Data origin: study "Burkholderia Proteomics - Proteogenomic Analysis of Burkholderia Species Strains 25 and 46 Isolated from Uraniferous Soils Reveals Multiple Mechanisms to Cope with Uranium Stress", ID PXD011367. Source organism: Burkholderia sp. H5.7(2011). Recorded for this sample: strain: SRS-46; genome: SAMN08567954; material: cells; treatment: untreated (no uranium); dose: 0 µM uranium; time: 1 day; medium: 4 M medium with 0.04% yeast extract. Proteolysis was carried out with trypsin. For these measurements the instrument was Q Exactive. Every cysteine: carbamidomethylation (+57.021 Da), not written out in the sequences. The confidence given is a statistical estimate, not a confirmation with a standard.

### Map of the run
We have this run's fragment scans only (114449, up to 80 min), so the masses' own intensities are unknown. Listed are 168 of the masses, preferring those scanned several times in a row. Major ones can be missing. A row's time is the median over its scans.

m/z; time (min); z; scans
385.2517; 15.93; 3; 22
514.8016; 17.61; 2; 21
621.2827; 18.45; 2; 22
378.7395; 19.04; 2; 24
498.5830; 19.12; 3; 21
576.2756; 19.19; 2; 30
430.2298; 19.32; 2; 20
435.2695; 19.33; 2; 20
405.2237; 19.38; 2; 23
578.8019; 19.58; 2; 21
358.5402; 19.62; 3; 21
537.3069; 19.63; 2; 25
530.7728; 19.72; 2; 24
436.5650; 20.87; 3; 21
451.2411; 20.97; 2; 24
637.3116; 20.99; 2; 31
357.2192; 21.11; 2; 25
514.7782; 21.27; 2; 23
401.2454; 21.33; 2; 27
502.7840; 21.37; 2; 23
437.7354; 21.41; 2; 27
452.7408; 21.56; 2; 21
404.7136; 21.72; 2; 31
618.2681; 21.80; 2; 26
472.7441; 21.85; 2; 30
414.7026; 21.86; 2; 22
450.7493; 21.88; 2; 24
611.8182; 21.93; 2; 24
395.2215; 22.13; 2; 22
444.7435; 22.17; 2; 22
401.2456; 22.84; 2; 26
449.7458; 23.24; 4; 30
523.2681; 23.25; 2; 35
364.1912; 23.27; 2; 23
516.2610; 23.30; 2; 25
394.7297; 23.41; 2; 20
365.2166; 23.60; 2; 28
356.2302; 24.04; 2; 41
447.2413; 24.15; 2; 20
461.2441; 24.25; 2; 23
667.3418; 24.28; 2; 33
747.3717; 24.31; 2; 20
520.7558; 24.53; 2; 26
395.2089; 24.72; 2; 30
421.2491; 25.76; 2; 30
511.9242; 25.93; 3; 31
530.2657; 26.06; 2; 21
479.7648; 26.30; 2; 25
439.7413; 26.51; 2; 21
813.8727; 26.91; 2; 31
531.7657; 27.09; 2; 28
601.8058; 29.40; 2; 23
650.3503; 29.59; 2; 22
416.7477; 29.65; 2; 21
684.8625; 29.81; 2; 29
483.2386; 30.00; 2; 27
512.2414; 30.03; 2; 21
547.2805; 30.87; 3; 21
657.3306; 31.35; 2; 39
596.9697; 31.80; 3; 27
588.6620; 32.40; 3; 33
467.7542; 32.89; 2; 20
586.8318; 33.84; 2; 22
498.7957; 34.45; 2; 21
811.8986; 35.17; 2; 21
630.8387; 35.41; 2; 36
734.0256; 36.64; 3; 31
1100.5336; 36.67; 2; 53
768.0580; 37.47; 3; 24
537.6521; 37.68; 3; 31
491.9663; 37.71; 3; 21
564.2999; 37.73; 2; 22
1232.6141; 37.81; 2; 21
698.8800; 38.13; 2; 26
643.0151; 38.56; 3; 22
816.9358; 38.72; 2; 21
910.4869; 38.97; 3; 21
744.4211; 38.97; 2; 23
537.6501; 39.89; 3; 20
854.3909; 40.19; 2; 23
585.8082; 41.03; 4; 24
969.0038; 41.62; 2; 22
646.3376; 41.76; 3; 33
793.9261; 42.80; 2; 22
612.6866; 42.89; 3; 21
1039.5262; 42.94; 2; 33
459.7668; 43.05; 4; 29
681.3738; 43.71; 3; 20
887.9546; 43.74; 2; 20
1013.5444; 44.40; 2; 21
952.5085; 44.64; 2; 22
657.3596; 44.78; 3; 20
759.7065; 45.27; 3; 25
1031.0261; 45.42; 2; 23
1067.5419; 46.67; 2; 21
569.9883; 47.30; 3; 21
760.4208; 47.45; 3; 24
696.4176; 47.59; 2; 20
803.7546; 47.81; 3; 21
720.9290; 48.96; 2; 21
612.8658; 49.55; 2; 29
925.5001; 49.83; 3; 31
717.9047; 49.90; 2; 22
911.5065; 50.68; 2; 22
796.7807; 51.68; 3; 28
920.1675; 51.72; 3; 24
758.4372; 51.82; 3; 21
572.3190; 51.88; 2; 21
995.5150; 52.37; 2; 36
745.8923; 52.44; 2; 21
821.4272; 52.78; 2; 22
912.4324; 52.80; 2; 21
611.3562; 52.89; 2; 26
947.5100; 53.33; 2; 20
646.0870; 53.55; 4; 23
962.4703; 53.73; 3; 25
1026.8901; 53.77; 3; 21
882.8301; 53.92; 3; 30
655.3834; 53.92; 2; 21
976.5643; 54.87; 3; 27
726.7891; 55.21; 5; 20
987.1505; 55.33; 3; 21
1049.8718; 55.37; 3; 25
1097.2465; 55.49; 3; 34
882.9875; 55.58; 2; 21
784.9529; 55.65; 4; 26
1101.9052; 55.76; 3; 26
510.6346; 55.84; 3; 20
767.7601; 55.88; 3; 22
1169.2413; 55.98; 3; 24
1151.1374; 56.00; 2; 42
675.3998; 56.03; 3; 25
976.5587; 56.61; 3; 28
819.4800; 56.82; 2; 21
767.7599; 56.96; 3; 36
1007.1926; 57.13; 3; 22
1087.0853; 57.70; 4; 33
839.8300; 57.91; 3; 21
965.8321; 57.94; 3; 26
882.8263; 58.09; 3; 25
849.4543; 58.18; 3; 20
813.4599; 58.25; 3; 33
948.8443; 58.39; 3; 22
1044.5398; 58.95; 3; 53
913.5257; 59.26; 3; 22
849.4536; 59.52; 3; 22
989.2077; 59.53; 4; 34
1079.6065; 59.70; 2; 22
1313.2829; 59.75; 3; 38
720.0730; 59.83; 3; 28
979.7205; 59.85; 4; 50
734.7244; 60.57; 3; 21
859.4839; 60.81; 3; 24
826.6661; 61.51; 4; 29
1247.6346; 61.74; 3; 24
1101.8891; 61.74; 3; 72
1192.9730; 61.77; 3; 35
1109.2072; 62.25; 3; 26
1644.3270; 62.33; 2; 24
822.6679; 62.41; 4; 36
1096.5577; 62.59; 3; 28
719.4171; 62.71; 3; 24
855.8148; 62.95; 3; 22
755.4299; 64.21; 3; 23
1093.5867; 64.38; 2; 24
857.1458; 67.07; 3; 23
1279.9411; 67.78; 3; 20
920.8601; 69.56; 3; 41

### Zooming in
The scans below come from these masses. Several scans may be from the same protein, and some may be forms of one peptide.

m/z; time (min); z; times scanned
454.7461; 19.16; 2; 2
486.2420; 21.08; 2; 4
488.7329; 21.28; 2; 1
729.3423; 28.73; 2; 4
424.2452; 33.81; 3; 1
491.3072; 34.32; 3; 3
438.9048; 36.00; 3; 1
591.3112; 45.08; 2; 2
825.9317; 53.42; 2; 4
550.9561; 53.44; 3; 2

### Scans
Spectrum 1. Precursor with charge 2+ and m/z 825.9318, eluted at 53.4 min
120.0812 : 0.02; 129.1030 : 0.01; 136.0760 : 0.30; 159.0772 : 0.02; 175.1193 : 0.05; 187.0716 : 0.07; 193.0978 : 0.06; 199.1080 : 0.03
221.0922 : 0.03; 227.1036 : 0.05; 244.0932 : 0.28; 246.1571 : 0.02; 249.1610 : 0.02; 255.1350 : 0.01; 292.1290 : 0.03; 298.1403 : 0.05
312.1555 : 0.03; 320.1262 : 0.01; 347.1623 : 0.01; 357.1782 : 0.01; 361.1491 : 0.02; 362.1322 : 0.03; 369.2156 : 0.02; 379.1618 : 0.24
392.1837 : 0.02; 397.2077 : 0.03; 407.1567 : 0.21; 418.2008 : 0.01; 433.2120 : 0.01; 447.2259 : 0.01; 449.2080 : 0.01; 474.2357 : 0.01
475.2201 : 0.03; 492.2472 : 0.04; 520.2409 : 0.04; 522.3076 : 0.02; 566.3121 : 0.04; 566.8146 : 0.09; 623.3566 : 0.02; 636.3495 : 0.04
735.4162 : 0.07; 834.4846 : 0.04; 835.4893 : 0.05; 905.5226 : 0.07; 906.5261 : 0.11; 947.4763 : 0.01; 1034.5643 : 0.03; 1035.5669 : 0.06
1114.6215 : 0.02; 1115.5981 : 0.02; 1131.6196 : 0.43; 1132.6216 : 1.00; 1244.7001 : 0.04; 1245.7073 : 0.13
Match: DAGYLPEAVVNYLAR (confidence 0.99)
Source protein: Glutamate--tRNA ligase (gltX, A0AAW3MXM5, Burkholderia ubonensis)
Labelled peaks:
mz,ion
175.1193,y(1)
246.1571,y(2)
522.3076,y(4)
636.3495,y(5)
735.4162,y(6)
834.4846,y(7)
905.5226,y(8)
1034.5643,y(9)
1131.6196,y(10)
566.3121,y(10)^2
1244.7001,y(11)
187.0716,b(2)
244.0932,b(3)
407.1567,b(4)
520.2409,b(5)
159.0772,a(2)
379.1618,a(4)
492.2472,a(5)
193.0978,int(GY-CO)
199.1080,int(PE-CO)
221.0922,int(GY)
227.1036,int(PE)
292.1290,int(AGY)
298.1403,int(PEA)
397.2077,int(PEAV)
136.0760,imm(Y)

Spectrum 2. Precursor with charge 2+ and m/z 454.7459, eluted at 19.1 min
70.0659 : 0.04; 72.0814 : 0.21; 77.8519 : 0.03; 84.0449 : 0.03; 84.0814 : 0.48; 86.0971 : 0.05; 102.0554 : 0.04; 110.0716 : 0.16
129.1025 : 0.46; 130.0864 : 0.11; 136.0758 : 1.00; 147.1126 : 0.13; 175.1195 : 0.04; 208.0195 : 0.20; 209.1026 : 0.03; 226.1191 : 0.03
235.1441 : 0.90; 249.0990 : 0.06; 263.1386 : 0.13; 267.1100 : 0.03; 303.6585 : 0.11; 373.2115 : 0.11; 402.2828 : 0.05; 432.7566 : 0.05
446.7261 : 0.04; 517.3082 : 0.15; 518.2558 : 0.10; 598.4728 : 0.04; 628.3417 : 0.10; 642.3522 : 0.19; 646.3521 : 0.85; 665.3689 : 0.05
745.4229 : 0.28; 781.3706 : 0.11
Match: YVEDRVK (confidence 0.99)
Source protein: Lipoprotein (VL15_30325, A0A0J5WLE7, Burkholderia cepacia)
Labelled peaks:
mz,ion
147.1126,y(1)
402.2828,y(3)
517.3082,y(4)
646.3521,y(5)
745.4229,y(6)
373.2115,y(6)^2
263.1386,b(2)
129.1025,y(1)-H2O
130.0864,y(1)-NH3
628.3417,y(5)-H2O
235.1441,a(2)
72.0814,imm(V)
84.0449,imm(E-H2O)
84.0814,imm(K-NH3)
102.0554,imm(E)
136.0758,imm(Y)

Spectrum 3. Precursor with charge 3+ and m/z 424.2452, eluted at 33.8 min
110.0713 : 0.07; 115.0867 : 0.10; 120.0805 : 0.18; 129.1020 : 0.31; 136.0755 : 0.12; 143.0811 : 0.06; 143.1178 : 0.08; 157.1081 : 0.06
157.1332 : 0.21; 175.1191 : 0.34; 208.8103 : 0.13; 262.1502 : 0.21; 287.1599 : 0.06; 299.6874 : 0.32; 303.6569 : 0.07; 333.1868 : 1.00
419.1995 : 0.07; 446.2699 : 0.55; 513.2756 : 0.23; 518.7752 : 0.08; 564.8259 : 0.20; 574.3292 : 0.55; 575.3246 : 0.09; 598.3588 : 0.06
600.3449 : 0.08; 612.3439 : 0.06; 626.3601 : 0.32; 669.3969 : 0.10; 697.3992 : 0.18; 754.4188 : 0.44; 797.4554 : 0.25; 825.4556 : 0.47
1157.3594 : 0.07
Match: no reliable match

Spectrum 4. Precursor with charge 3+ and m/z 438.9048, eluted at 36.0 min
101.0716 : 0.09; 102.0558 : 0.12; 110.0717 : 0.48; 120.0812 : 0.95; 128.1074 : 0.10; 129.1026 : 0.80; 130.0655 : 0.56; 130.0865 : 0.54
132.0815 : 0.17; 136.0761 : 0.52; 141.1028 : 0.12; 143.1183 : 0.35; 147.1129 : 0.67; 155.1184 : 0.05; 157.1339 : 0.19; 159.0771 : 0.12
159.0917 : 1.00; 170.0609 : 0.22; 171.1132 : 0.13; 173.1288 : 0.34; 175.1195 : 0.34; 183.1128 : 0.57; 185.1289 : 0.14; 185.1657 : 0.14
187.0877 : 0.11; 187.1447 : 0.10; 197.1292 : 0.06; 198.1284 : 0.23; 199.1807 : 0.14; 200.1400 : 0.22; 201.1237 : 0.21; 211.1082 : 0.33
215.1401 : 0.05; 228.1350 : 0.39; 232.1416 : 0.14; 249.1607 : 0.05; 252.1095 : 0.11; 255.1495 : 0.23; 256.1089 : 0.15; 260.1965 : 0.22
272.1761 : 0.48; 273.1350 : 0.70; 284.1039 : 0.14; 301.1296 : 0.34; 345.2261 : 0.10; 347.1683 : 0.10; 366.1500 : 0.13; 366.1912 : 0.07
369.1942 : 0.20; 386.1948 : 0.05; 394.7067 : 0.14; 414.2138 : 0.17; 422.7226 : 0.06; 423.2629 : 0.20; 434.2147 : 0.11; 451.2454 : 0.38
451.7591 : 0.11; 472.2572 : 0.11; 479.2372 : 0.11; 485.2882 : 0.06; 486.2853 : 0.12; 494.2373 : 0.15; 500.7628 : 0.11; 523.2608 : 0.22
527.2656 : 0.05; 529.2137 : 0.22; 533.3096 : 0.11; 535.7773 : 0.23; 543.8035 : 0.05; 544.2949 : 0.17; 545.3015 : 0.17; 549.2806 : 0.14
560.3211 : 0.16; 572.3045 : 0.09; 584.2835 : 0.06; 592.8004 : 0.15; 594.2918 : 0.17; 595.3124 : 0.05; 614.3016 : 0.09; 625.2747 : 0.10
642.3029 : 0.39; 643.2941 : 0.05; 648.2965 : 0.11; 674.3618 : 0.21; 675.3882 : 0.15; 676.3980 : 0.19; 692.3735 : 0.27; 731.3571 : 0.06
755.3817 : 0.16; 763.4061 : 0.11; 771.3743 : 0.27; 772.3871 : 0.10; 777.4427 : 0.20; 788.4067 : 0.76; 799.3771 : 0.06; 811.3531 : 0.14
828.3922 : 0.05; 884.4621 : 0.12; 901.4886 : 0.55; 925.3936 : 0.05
Match: LNWLNNHYIK (confidence 0.99)
Source protein: Glutamate--tRNA ligase (gltX, A0AAW3MXM5, Burkholderia ubonensis)
Labelled peaks:
mz,ion
147.1129,y(1)
260.1965,y(2)
423.2629,y(3)
560.3211,y(4)
674.3618,y(5)
788.4067,y(6)
394.7067,y(6)^2
901.4886,y(7)
451.2454,y(7)^2
544.2949,y(8)^2
228.1350,b(2)
414.2138,b(3)
755.3817,b(6)
129.1026,y(1)-H2O
130.0865,y(1)-NH3
771.3743,y(6)-NH3
386.1948,y(6)-NH3^2
884.4621,y(7)-NH3
535.7773,y(8)-NH3^2
592.8004,y(9)-NH3^2
211.1082,b(2)-NH3
200.1400,a(2)
366.1500,int(NNH)
479.2372,int(LNNH)
529.2137,int(NNHY)
110.0717,imm(H)
136.0761,imm(Y)
159.0917,imm(W)

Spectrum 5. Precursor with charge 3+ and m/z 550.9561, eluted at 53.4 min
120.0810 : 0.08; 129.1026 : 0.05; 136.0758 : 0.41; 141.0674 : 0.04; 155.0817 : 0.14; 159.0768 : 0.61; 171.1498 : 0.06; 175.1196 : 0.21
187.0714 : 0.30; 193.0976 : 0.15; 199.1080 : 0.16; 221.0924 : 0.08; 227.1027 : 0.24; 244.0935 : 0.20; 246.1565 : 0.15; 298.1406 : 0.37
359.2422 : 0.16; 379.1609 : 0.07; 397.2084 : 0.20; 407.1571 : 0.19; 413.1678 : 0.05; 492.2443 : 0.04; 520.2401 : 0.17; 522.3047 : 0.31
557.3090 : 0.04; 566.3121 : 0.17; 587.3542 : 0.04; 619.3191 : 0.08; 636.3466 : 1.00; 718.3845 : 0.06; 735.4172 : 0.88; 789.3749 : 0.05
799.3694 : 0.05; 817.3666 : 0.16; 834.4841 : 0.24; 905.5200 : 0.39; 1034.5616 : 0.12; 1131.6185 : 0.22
The same neutral mass as scan 1, in a different charge state and at about the same time. The peaks in common include that scan's y(4), y(5), y(6), y(7), y(8), y(9), y(10) and y(10)^2.
Match: DAGYLPEAVVNYLAR (confidence 0.99)
Source protein: Glutamate--tRNA ligase (gltX, A0AAW3MXM5, Burkholderia ubonensis)
Labelled peaks:
mz,ion
175.1196,y(1)
246.1565,y(2)
359.2422,y(3)
522.3047,y(4)
636.3466,y(5)
735.4172,y(6)
834.4841,y(7)
905.5200,y(8)
1034.5616,y(9)
1131.6185,y(10)
566.3121,y(10)^2
187.0714,b(2)
244.0935,b(3)
407.1571,b(4)
520.2401,b(5)
817.3666,b(8)
619.3191,y(5)-NH3
718.3845,y(6)-NH3
557.3090,y(10)-H2O^2
799.3694,b(8)-H2O
159.0768,a(2)
379.1609,a(4)
492.2443,a(5)
789.3749,a(8)
193.0976,int(GY-CO)
199.1080,int(PE-CO)
221.0924,int(GY)
227.1027,int(PE)
298.1406,int(PEA)
397.2084,int(PEAV)
136.0758,imm(Y)

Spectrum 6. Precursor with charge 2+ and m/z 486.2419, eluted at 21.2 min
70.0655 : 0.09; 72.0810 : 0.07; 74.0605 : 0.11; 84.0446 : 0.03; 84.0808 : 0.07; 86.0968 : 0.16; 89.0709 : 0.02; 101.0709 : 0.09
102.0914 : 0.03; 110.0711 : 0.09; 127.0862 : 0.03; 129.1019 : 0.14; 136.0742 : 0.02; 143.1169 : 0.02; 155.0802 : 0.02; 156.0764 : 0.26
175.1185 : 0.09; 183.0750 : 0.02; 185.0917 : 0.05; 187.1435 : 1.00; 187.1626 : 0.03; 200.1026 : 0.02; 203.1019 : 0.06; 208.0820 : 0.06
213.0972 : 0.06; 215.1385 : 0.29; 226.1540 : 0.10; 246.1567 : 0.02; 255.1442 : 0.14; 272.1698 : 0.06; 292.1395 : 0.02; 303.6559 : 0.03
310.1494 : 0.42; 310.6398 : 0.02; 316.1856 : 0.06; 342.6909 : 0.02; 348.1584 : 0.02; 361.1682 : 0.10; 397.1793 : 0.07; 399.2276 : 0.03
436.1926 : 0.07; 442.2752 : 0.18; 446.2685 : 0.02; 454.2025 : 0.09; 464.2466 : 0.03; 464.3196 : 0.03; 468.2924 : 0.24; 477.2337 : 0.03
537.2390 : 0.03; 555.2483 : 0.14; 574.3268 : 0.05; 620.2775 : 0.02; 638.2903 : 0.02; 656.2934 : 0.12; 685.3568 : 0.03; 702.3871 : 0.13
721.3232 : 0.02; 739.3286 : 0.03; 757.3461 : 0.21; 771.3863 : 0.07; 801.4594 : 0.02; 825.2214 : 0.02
Match: TLTTTGSPGH (confidence 0.99)
Source protein: Lipoprotein (VL15_30325, A0A0J5WLE7, Burkholderia cepacia)
Labelled peaks:
mz,ion
156.0764,y(1)
213.0972,y(2)
310.1494,y(3)
397.1793,y(4)
454.2025,y(5)
555.2483,y(6)
656.2934,y(7)
757.3461,y(8)
215.1385,b(2)
316.1856,b(3)
292.1395,y(3)-H2O
436.1926,y(5)-H2O
537.2390,y(6)-H2O
638.2903,y(7)-H2O
739.3286,y(8)-H2O
399.2276,b(4)-H2O
74.0605,a(1)
187.1435,a(2)
477.2337,p-H2O^2
127.0862,int(PG-CO)
155.0802,int(PG)
185.0917,int(SP)
203.1019,int(TT)
361.1682,int(TTTG)
70.0655,imm(P)
86.0968,imm(L/I)
110.0711,imm(H)

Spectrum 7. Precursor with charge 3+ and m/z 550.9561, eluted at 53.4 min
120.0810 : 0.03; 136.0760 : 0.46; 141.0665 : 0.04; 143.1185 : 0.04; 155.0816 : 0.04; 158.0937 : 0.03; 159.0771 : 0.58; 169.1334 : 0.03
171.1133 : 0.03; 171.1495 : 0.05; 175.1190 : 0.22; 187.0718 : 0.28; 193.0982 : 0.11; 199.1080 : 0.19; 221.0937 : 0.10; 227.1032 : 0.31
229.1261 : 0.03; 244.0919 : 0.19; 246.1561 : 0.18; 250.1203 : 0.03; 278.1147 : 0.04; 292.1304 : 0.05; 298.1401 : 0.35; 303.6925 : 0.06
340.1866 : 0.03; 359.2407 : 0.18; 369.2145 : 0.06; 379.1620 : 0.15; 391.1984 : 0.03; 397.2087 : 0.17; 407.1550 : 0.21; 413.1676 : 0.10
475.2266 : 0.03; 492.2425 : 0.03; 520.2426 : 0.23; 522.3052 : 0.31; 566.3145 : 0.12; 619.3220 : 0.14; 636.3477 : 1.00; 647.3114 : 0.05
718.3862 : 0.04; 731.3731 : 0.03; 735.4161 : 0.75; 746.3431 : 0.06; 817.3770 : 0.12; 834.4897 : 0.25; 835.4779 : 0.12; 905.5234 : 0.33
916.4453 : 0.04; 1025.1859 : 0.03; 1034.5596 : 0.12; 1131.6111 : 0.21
The same precursor as scan 5 and at about the same time. The peaks in common include that scan's y(4), y(5), y(6), y(7), y(8), y(9), y(10) and y(10)^2.
Match: DAGYLPEAVVNYLAR (confidence 0.99)
Source protein: Glutamate--tRNA ligase (gltX, A0AAW3MXM5, Burkholderia ubonensis)
Labelled peaks:
mz,ion
175.1190,y(1)
246.1561,y(2)
359.2407,y(3)
522.3052,y(4)
636.3477,y(5)
735.4161,y(6)
834.4897,y(7)
905.5234,y(8)
1034.5596,y(9)
1131.6111,y(10)
566.3145,y(10)^2
187.0718,b(2)
244.0919,b(3)
407.1550,b(4)
520.2426,b(5)
746.3431,b(7)
817.3770,b(8)
916.4453,b(9)
158.0937,y(1)-NH3
229.1261,y(2)-NH3
619.3220,y(5)-NH3
718.3862,y(6)-NH3
159.0771,a(2)
379.1620,a(4)
492.2425,a(5)
143.1185,int(AV-CO)
171.1133,int(AV)
193.0982,int(GY-CO)
199.1080,int(PE-CO)
221.0937,int(GY)
227.1032,int(PE)
250.1203,int(NY-CO)
278.1147,int(NY)
292.1304,int(AGY)
298.1401,int(PEA)
340.1866,int(LPE)
391.1984,int(NYL)
397.2087,int(PEAV)
136.0760,imm(Y)

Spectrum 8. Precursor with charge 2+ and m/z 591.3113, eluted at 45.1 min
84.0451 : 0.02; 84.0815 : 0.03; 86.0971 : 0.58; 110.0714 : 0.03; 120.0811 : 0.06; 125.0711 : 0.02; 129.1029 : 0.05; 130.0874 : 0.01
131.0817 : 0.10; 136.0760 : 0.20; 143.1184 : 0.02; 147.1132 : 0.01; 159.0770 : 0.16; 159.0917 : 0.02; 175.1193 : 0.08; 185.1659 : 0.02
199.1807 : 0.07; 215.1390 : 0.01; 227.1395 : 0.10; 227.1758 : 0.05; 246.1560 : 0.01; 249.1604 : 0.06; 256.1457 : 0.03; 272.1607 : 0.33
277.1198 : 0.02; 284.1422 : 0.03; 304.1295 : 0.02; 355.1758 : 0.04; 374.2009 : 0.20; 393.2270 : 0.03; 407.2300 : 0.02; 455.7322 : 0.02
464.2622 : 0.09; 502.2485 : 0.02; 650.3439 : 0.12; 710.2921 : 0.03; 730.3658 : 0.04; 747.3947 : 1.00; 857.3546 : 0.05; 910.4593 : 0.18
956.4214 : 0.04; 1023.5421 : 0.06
Match: SALYPWAFAR (confidence 0.99)
Source protein: Glutamate--tRNA ligase (gltX, A0AAW3MXM5, Burkholderia ubonensis)
Labelled peaks:
mz,ion
175.1193,y(1)
246.1560,y(2)
393.2270,y(3)
464.2622,y(4)
650.3439,y(5)
747.3947,y(6)
374.2009,y(6)^2
910.4593,y(7)
455.7322,y(7)^2
1023.5421,y(8)
159.0770,b(2)
272.1607,b(3)
730.3658,y(6)-NH3
131.0817,a(2)
256.1457,int(PW-CO)
284.1422,int(PW)
355.1758,int(PWA)
502.2485,int(PWAF)
86.0971,imm(L/I)
120.0811,imm(F)
136.0760,imm(Y)
159.0917,imm(W)

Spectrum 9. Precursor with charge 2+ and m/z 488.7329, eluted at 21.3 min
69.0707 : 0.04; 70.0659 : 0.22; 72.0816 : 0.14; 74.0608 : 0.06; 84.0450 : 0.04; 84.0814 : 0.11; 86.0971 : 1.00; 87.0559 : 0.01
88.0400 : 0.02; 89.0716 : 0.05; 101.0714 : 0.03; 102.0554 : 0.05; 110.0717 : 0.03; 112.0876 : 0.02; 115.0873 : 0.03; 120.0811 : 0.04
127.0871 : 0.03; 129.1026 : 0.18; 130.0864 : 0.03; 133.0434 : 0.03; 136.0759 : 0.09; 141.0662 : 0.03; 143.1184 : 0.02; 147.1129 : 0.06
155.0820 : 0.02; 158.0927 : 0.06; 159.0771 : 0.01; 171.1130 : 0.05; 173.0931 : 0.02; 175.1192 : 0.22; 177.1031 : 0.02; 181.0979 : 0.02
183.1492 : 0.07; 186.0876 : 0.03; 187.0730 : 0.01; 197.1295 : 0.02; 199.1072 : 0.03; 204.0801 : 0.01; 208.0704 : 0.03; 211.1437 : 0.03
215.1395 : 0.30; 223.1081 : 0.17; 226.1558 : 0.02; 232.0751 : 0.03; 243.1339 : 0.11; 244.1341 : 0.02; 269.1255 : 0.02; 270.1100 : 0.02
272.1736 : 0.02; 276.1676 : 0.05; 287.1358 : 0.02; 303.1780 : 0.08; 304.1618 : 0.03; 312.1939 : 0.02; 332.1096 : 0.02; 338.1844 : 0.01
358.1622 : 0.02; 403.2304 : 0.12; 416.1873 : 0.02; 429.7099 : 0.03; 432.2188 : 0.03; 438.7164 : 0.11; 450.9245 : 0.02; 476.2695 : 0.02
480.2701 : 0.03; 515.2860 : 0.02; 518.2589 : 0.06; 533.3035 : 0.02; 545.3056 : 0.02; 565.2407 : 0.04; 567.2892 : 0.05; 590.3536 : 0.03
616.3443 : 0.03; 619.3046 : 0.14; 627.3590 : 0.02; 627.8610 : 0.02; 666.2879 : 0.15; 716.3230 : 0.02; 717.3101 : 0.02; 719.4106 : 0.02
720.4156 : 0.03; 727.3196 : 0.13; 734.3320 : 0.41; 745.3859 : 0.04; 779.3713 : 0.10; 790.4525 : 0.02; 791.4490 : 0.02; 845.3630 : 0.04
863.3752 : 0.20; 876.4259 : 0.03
Match: IEDTDVER (confidence 0.99)
Source protein: Glutamate--tRNA ligase (gltX, A0AAW3MXM5, Burkholderia ubonensis)
Labelled peaks:
mz,ion
175.1192,y(1)
304.1618,y(2)
403.2304,y(3)
518.2589,y(4)
619.3046,y(5)
734.3320,y(6)
863.3752,y(7)
243.1339,b(2)
358.1622,b(3)
158.0927,y(1)-NH3
287.1358,y(2)-NH3
716.3230,y(6)-H2O
717.3101,y(6)-NH3
845.3630,y(7)-H2O
215.1395,a(2)
332.1096,int(DTD)
72.0816,imm(V)
74.0608,imm(T)
84.0450,imm(E-H2O)
86.0971,imm(L/I)
88.0400,imm(D)
102.0554,imm(E)
112.0876,imm(R-NH3)

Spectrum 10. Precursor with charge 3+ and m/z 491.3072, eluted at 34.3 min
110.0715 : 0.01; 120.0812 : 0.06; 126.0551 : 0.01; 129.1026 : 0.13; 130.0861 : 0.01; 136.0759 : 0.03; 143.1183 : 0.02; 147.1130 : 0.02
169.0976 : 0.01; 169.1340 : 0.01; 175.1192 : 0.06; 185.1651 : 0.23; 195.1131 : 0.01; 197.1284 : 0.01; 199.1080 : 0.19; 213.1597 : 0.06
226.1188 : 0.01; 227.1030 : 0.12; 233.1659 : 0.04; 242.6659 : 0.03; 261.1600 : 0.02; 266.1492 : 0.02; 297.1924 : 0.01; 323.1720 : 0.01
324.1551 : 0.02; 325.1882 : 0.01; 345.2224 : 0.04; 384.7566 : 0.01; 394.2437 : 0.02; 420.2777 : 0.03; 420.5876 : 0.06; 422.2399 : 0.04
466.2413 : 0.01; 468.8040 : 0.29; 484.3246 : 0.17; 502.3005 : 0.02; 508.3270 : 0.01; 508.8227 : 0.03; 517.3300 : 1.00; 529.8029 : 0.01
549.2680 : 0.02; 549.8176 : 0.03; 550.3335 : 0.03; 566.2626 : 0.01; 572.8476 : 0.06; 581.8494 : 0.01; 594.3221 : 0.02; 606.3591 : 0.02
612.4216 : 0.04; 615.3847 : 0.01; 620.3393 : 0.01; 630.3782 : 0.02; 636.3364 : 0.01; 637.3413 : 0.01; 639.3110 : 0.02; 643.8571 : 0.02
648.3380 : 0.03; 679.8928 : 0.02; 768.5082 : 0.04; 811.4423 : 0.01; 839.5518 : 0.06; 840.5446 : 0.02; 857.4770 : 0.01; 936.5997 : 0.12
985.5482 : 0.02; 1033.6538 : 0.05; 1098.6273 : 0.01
Match: VLPEPPAGVKPVLR (confidence 0.99)
Source protein: Glutamate--tRNA ligase (gltX, A0AAW3MXM5, Burkholderia ubonensis)
Labelled peaks:
mz,ion
175.1192,y(1)
484.3246,y(4)
242.6659,y(4)^2
612.4216,y(5)
768.5082,y(7)
384.7566,y(7)^2
839.5518,y(8)
420.2777,y(8)^2
936.5997,y(9)
468.8040,y(9)^2
1033.6538,y(10)
517.3300,y(10)^2
581.8494,y(11)^2
630.3782,y(12)^2
420.5876,y(12)^3
213.1597,b(2)
572.8476,y(11)-H2O^2
185.1651,a(2)
169.0976,int(PA)
169.1340,int(PV-CO)
195.1131,int(PP)
197.1284,int(PV)
199.1080,int(PE-CO)
226.1188,int(PAG)
227.1030,int(PE)
266.1492,int(PPA)
323.1720,int(PPAG)
324.1551,int(PEP)
325.1882,int(PAGV)
422.2399,int(PPAGV)
549.2680,int(PEPPAG)
550.3335,int(PPAGVK)

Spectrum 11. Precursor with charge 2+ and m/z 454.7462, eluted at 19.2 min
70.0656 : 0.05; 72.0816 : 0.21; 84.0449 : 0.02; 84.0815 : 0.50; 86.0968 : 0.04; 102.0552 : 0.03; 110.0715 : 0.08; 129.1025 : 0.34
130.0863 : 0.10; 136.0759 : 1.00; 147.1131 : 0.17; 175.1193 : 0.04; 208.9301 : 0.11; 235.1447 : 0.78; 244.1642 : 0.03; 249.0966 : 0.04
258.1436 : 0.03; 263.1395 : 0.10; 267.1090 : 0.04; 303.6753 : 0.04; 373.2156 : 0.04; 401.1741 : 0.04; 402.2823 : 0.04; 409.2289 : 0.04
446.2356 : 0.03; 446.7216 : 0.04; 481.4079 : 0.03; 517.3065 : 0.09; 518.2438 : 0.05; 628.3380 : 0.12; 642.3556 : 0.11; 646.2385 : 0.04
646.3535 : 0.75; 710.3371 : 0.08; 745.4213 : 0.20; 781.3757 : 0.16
Same precursor as scan 2 and at about the same time. The peaks in common include that scan's b(2), y(1), y(3), y(4), y(5), y(6) and y(6)^2.
Match: YVEDRVK (confidence 0.99)
Source protein: Lipoprotein (VL15_30325, A0A0J5WLE7, Burkholderia cepacia)
Labelled peaks:
mz,ion
147.1131,y(1)
402.2823,y(3)
517.3065,y(4)
646.3535,y(5)
745.4213,y(6)
373.2156,y(6)^2
263.1395,b(2)
129.1025,y(1)-H2O
130.0863,y(1)-NH3
628.3380,y(5)-H2O
235.1447,a(2)
446.2356,p-NH3^2
72.0816,imm(V)
84.0449,imm(E-H2O)
84.0815,imm(K-NH3)
102.0552,imm(E)
136.0759,imm(Y)

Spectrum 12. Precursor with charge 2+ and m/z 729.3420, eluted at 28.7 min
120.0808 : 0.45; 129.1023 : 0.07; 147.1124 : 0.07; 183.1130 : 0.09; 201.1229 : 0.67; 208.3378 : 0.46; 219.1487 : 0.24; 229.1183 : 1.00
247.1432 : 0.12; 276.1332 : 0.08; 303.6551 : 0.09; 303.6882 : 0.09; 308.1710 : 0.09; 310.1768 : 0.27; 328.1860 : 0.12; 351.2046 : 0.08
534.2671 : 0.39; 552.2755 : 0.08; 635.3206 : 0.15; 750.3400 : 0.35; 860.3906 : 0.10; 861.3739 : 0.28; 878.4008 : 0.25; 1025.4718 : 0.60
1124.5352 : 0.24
Match: unassigned

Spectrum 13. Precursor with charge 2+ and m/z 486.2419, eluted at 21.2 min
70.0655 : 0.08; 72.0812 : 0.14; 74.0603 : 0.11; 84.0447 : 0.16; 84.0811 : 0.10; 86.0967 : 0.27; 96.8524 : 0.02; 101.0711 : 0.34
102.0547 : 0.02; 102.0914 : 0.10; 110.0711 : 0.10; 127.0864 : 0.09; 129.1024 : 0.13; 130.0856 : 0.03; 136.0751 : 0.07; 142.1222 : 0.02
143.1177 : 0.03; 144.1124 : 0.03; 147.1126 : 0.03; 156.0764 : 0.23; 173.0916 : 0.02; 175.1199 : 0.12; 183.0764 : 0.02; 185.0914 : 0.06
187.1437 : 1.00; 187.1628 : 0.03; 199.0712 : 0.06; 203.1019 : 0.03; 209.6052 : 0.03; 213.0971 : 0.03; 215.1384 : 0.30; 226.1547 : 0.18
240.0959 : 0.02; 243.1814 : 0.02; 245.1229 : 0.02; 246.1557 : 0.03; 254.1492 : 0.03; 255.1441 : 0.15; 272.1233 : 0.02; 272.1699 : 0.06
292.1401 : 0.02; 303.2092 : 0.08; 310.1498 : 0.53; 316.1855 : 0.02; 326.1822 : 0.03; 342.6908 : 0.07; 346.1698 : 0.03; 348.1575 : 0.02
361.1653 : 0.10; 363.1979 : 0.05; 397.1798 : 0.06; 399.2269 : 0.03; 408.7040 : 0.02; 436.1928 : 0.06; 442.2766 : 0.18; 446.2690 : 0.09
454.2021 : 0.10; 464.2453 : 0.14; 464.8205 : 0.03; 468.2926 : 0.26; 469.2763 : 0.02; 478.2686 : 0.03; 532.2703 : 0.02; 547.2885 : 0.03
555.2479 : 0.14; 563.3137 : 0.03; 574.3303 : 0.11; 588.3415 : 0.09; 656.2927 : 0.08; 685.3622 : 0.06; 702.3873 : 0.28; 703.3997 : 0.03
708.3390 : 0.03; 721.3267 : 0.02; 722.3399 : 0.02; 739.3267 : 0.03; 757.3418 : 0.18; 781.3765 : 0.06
The same precursor as scan 6 and at about the same time. The peaks in common include that scan's y(1), y(2), y(3), y(4), y(5), y(6), y(7) and y(8).
Match: TLTTTGSPGH (confidence 0.99)
Source protein: Lipoprotein (VL15_30325, A0A0J5WLE7, Burkholderia cepacia)
Labelled peaks:
mz,ion
156.0764,y(1)
213.0971,y(2)
310.1498,y(3)
397.1798,y(4)
454.2021,y(5)
555.2479,y(6)
656.2927,y(7)
757.3418,y(8)
215.1384,b(2)
316.1855,b(3)
292.1401,y(3)-H2O
436.1928,y(5)-H2O
739.3267,y(8)-H2O
399.2269,b(4)-H2O
74.0603,a(1)
187.1437,a(2)
185.0914,int(SP)
203.1019,int(TT)
70.0655,imm(P)
86.0967,imm(L/I)
110.0711,imm(H)

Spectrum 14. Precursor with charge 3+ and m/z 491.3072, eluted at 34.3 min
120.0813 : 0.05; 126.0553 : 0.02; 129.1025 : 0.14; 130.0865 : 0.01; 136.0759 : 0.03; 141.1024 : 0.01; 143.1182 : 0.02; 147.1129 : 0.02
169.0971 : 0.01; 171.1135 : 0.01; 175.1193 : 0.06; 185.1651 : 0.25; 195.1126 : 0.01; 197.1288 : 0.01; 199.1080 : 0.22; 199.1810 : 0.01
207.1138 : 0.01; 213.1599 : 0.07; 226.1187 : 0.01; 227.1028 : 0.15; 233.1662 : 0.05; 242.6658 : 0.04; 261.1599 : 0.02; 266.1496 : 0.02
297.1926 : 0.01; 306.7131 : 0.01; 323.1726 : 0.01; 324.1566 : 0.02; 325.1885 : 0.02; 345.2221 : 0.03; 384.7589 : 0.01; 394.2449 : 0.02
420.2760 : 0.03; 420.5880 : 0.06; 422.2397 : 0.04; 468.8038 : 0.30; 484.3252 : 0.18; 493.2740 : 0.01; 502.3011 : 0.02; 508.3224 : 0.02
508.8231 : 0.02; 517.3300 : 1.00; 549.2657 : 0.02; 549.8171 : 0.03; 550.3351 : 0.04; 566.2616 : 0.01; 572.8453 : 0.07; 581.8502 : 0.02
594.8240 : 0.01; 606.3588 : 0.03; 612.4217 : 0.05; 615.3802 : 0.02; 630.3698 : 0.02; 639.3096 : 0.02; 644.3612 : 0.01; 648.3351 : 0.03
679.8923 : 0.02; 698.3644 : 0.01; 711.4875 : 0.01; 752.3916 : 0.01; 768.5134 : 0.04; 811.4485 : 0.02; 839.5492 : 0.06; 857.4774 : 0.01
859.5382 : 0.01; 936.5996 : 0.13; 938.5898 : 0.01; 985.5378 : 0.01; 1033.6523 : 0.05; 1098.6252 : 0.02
Same precursor as scan 10 and at about the same time. The peaks in common include that scan's y(8), y(8)^2, y(9), y(9)^2, y(10), y(10)^2, y(11)^2 and y(12)^3.
Match: VLPEPPAGVKPVLR (confidence 0.99)
Source protein: Glutamate--tRNA ligase (gltX, A0AAW3MXM5, Burkholderia ubonensis)
Labelled peaks:
mz,ion
175.1193,y(1)
484.3252,y(4)
242.6658,y(4)^2
612.4217,y(5)
306.7131,y(5)^2
711.4875,y(6)
768.5134,y(7)
384.7589,y(7)^2
839.5492,y(8)
420.2760,y(8)^2
936.5996,y(9)
468.8038,y(9)^2
1033.6523,y(10)
517.3300,y(10)^2
581.8502,y(11)^2
420.5880,y(12)^3
213.1599,b(2)
572.8453,y(11)-H2O^2
185.1651,a(2)
141.1024,int(PA-CO)
169.0971,int(PA)
195.1126,int(PP)
197.1288,int(PV)
199.1080,int(PE-CO)
226.1187,int(PAG)
227.1028,int(PE)
266.1496,int(PPA)
323.1726,int(PPAG)
324.1566,int(PEP)
325.1885,int(PAGV)
422.2397,int(PPAGV)
549.2657,int(PEPPAG)
550.3351,int(PPAGVK)

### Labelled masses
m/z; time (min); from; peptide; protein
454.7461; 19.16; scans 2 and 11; YVEDRVK; Lipoprotein (A0A0J5WLE7)
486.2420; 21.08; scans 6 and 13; TLTTTGSPGH; Lipoprotein (A0A0J5WLE7)
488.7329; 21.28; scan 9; IEDTDVER; gltX
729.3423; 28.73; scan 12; unassigned; -
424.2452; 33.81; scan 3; unassigned; -
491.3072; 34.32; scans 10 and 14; VLPEPPAGVKPVLR; gltX
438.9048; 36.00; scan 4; LNWLNNHYIK; gltX
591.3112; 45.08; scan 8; SALYPWAFAR; gltX
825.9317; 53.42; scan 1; DAGYLPEAVVNYLAR; gltX
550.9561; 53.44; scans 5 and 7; DAGYLPEAVVNYLAR; gltX

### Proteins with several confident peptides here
- Scans 1, 4, 5, 7, 8, 9, 10 and 14: 5 peptides of Glutamate--tRNA ligase (gltX, A0AAW3MXM5, Burkholderia ubonensis). These scans cover residues 24-33, 43-50, 134-147, 258-272 and 309-318 of its 469 residues.
- Scans 2, 6, 11 and 13: 2 peptides of Lipoprotein (VL15_30325, A0A0J5WLE7, Burkholderia cepacia). These scans cover residues 105-111 and 118-127 of its 127 residues.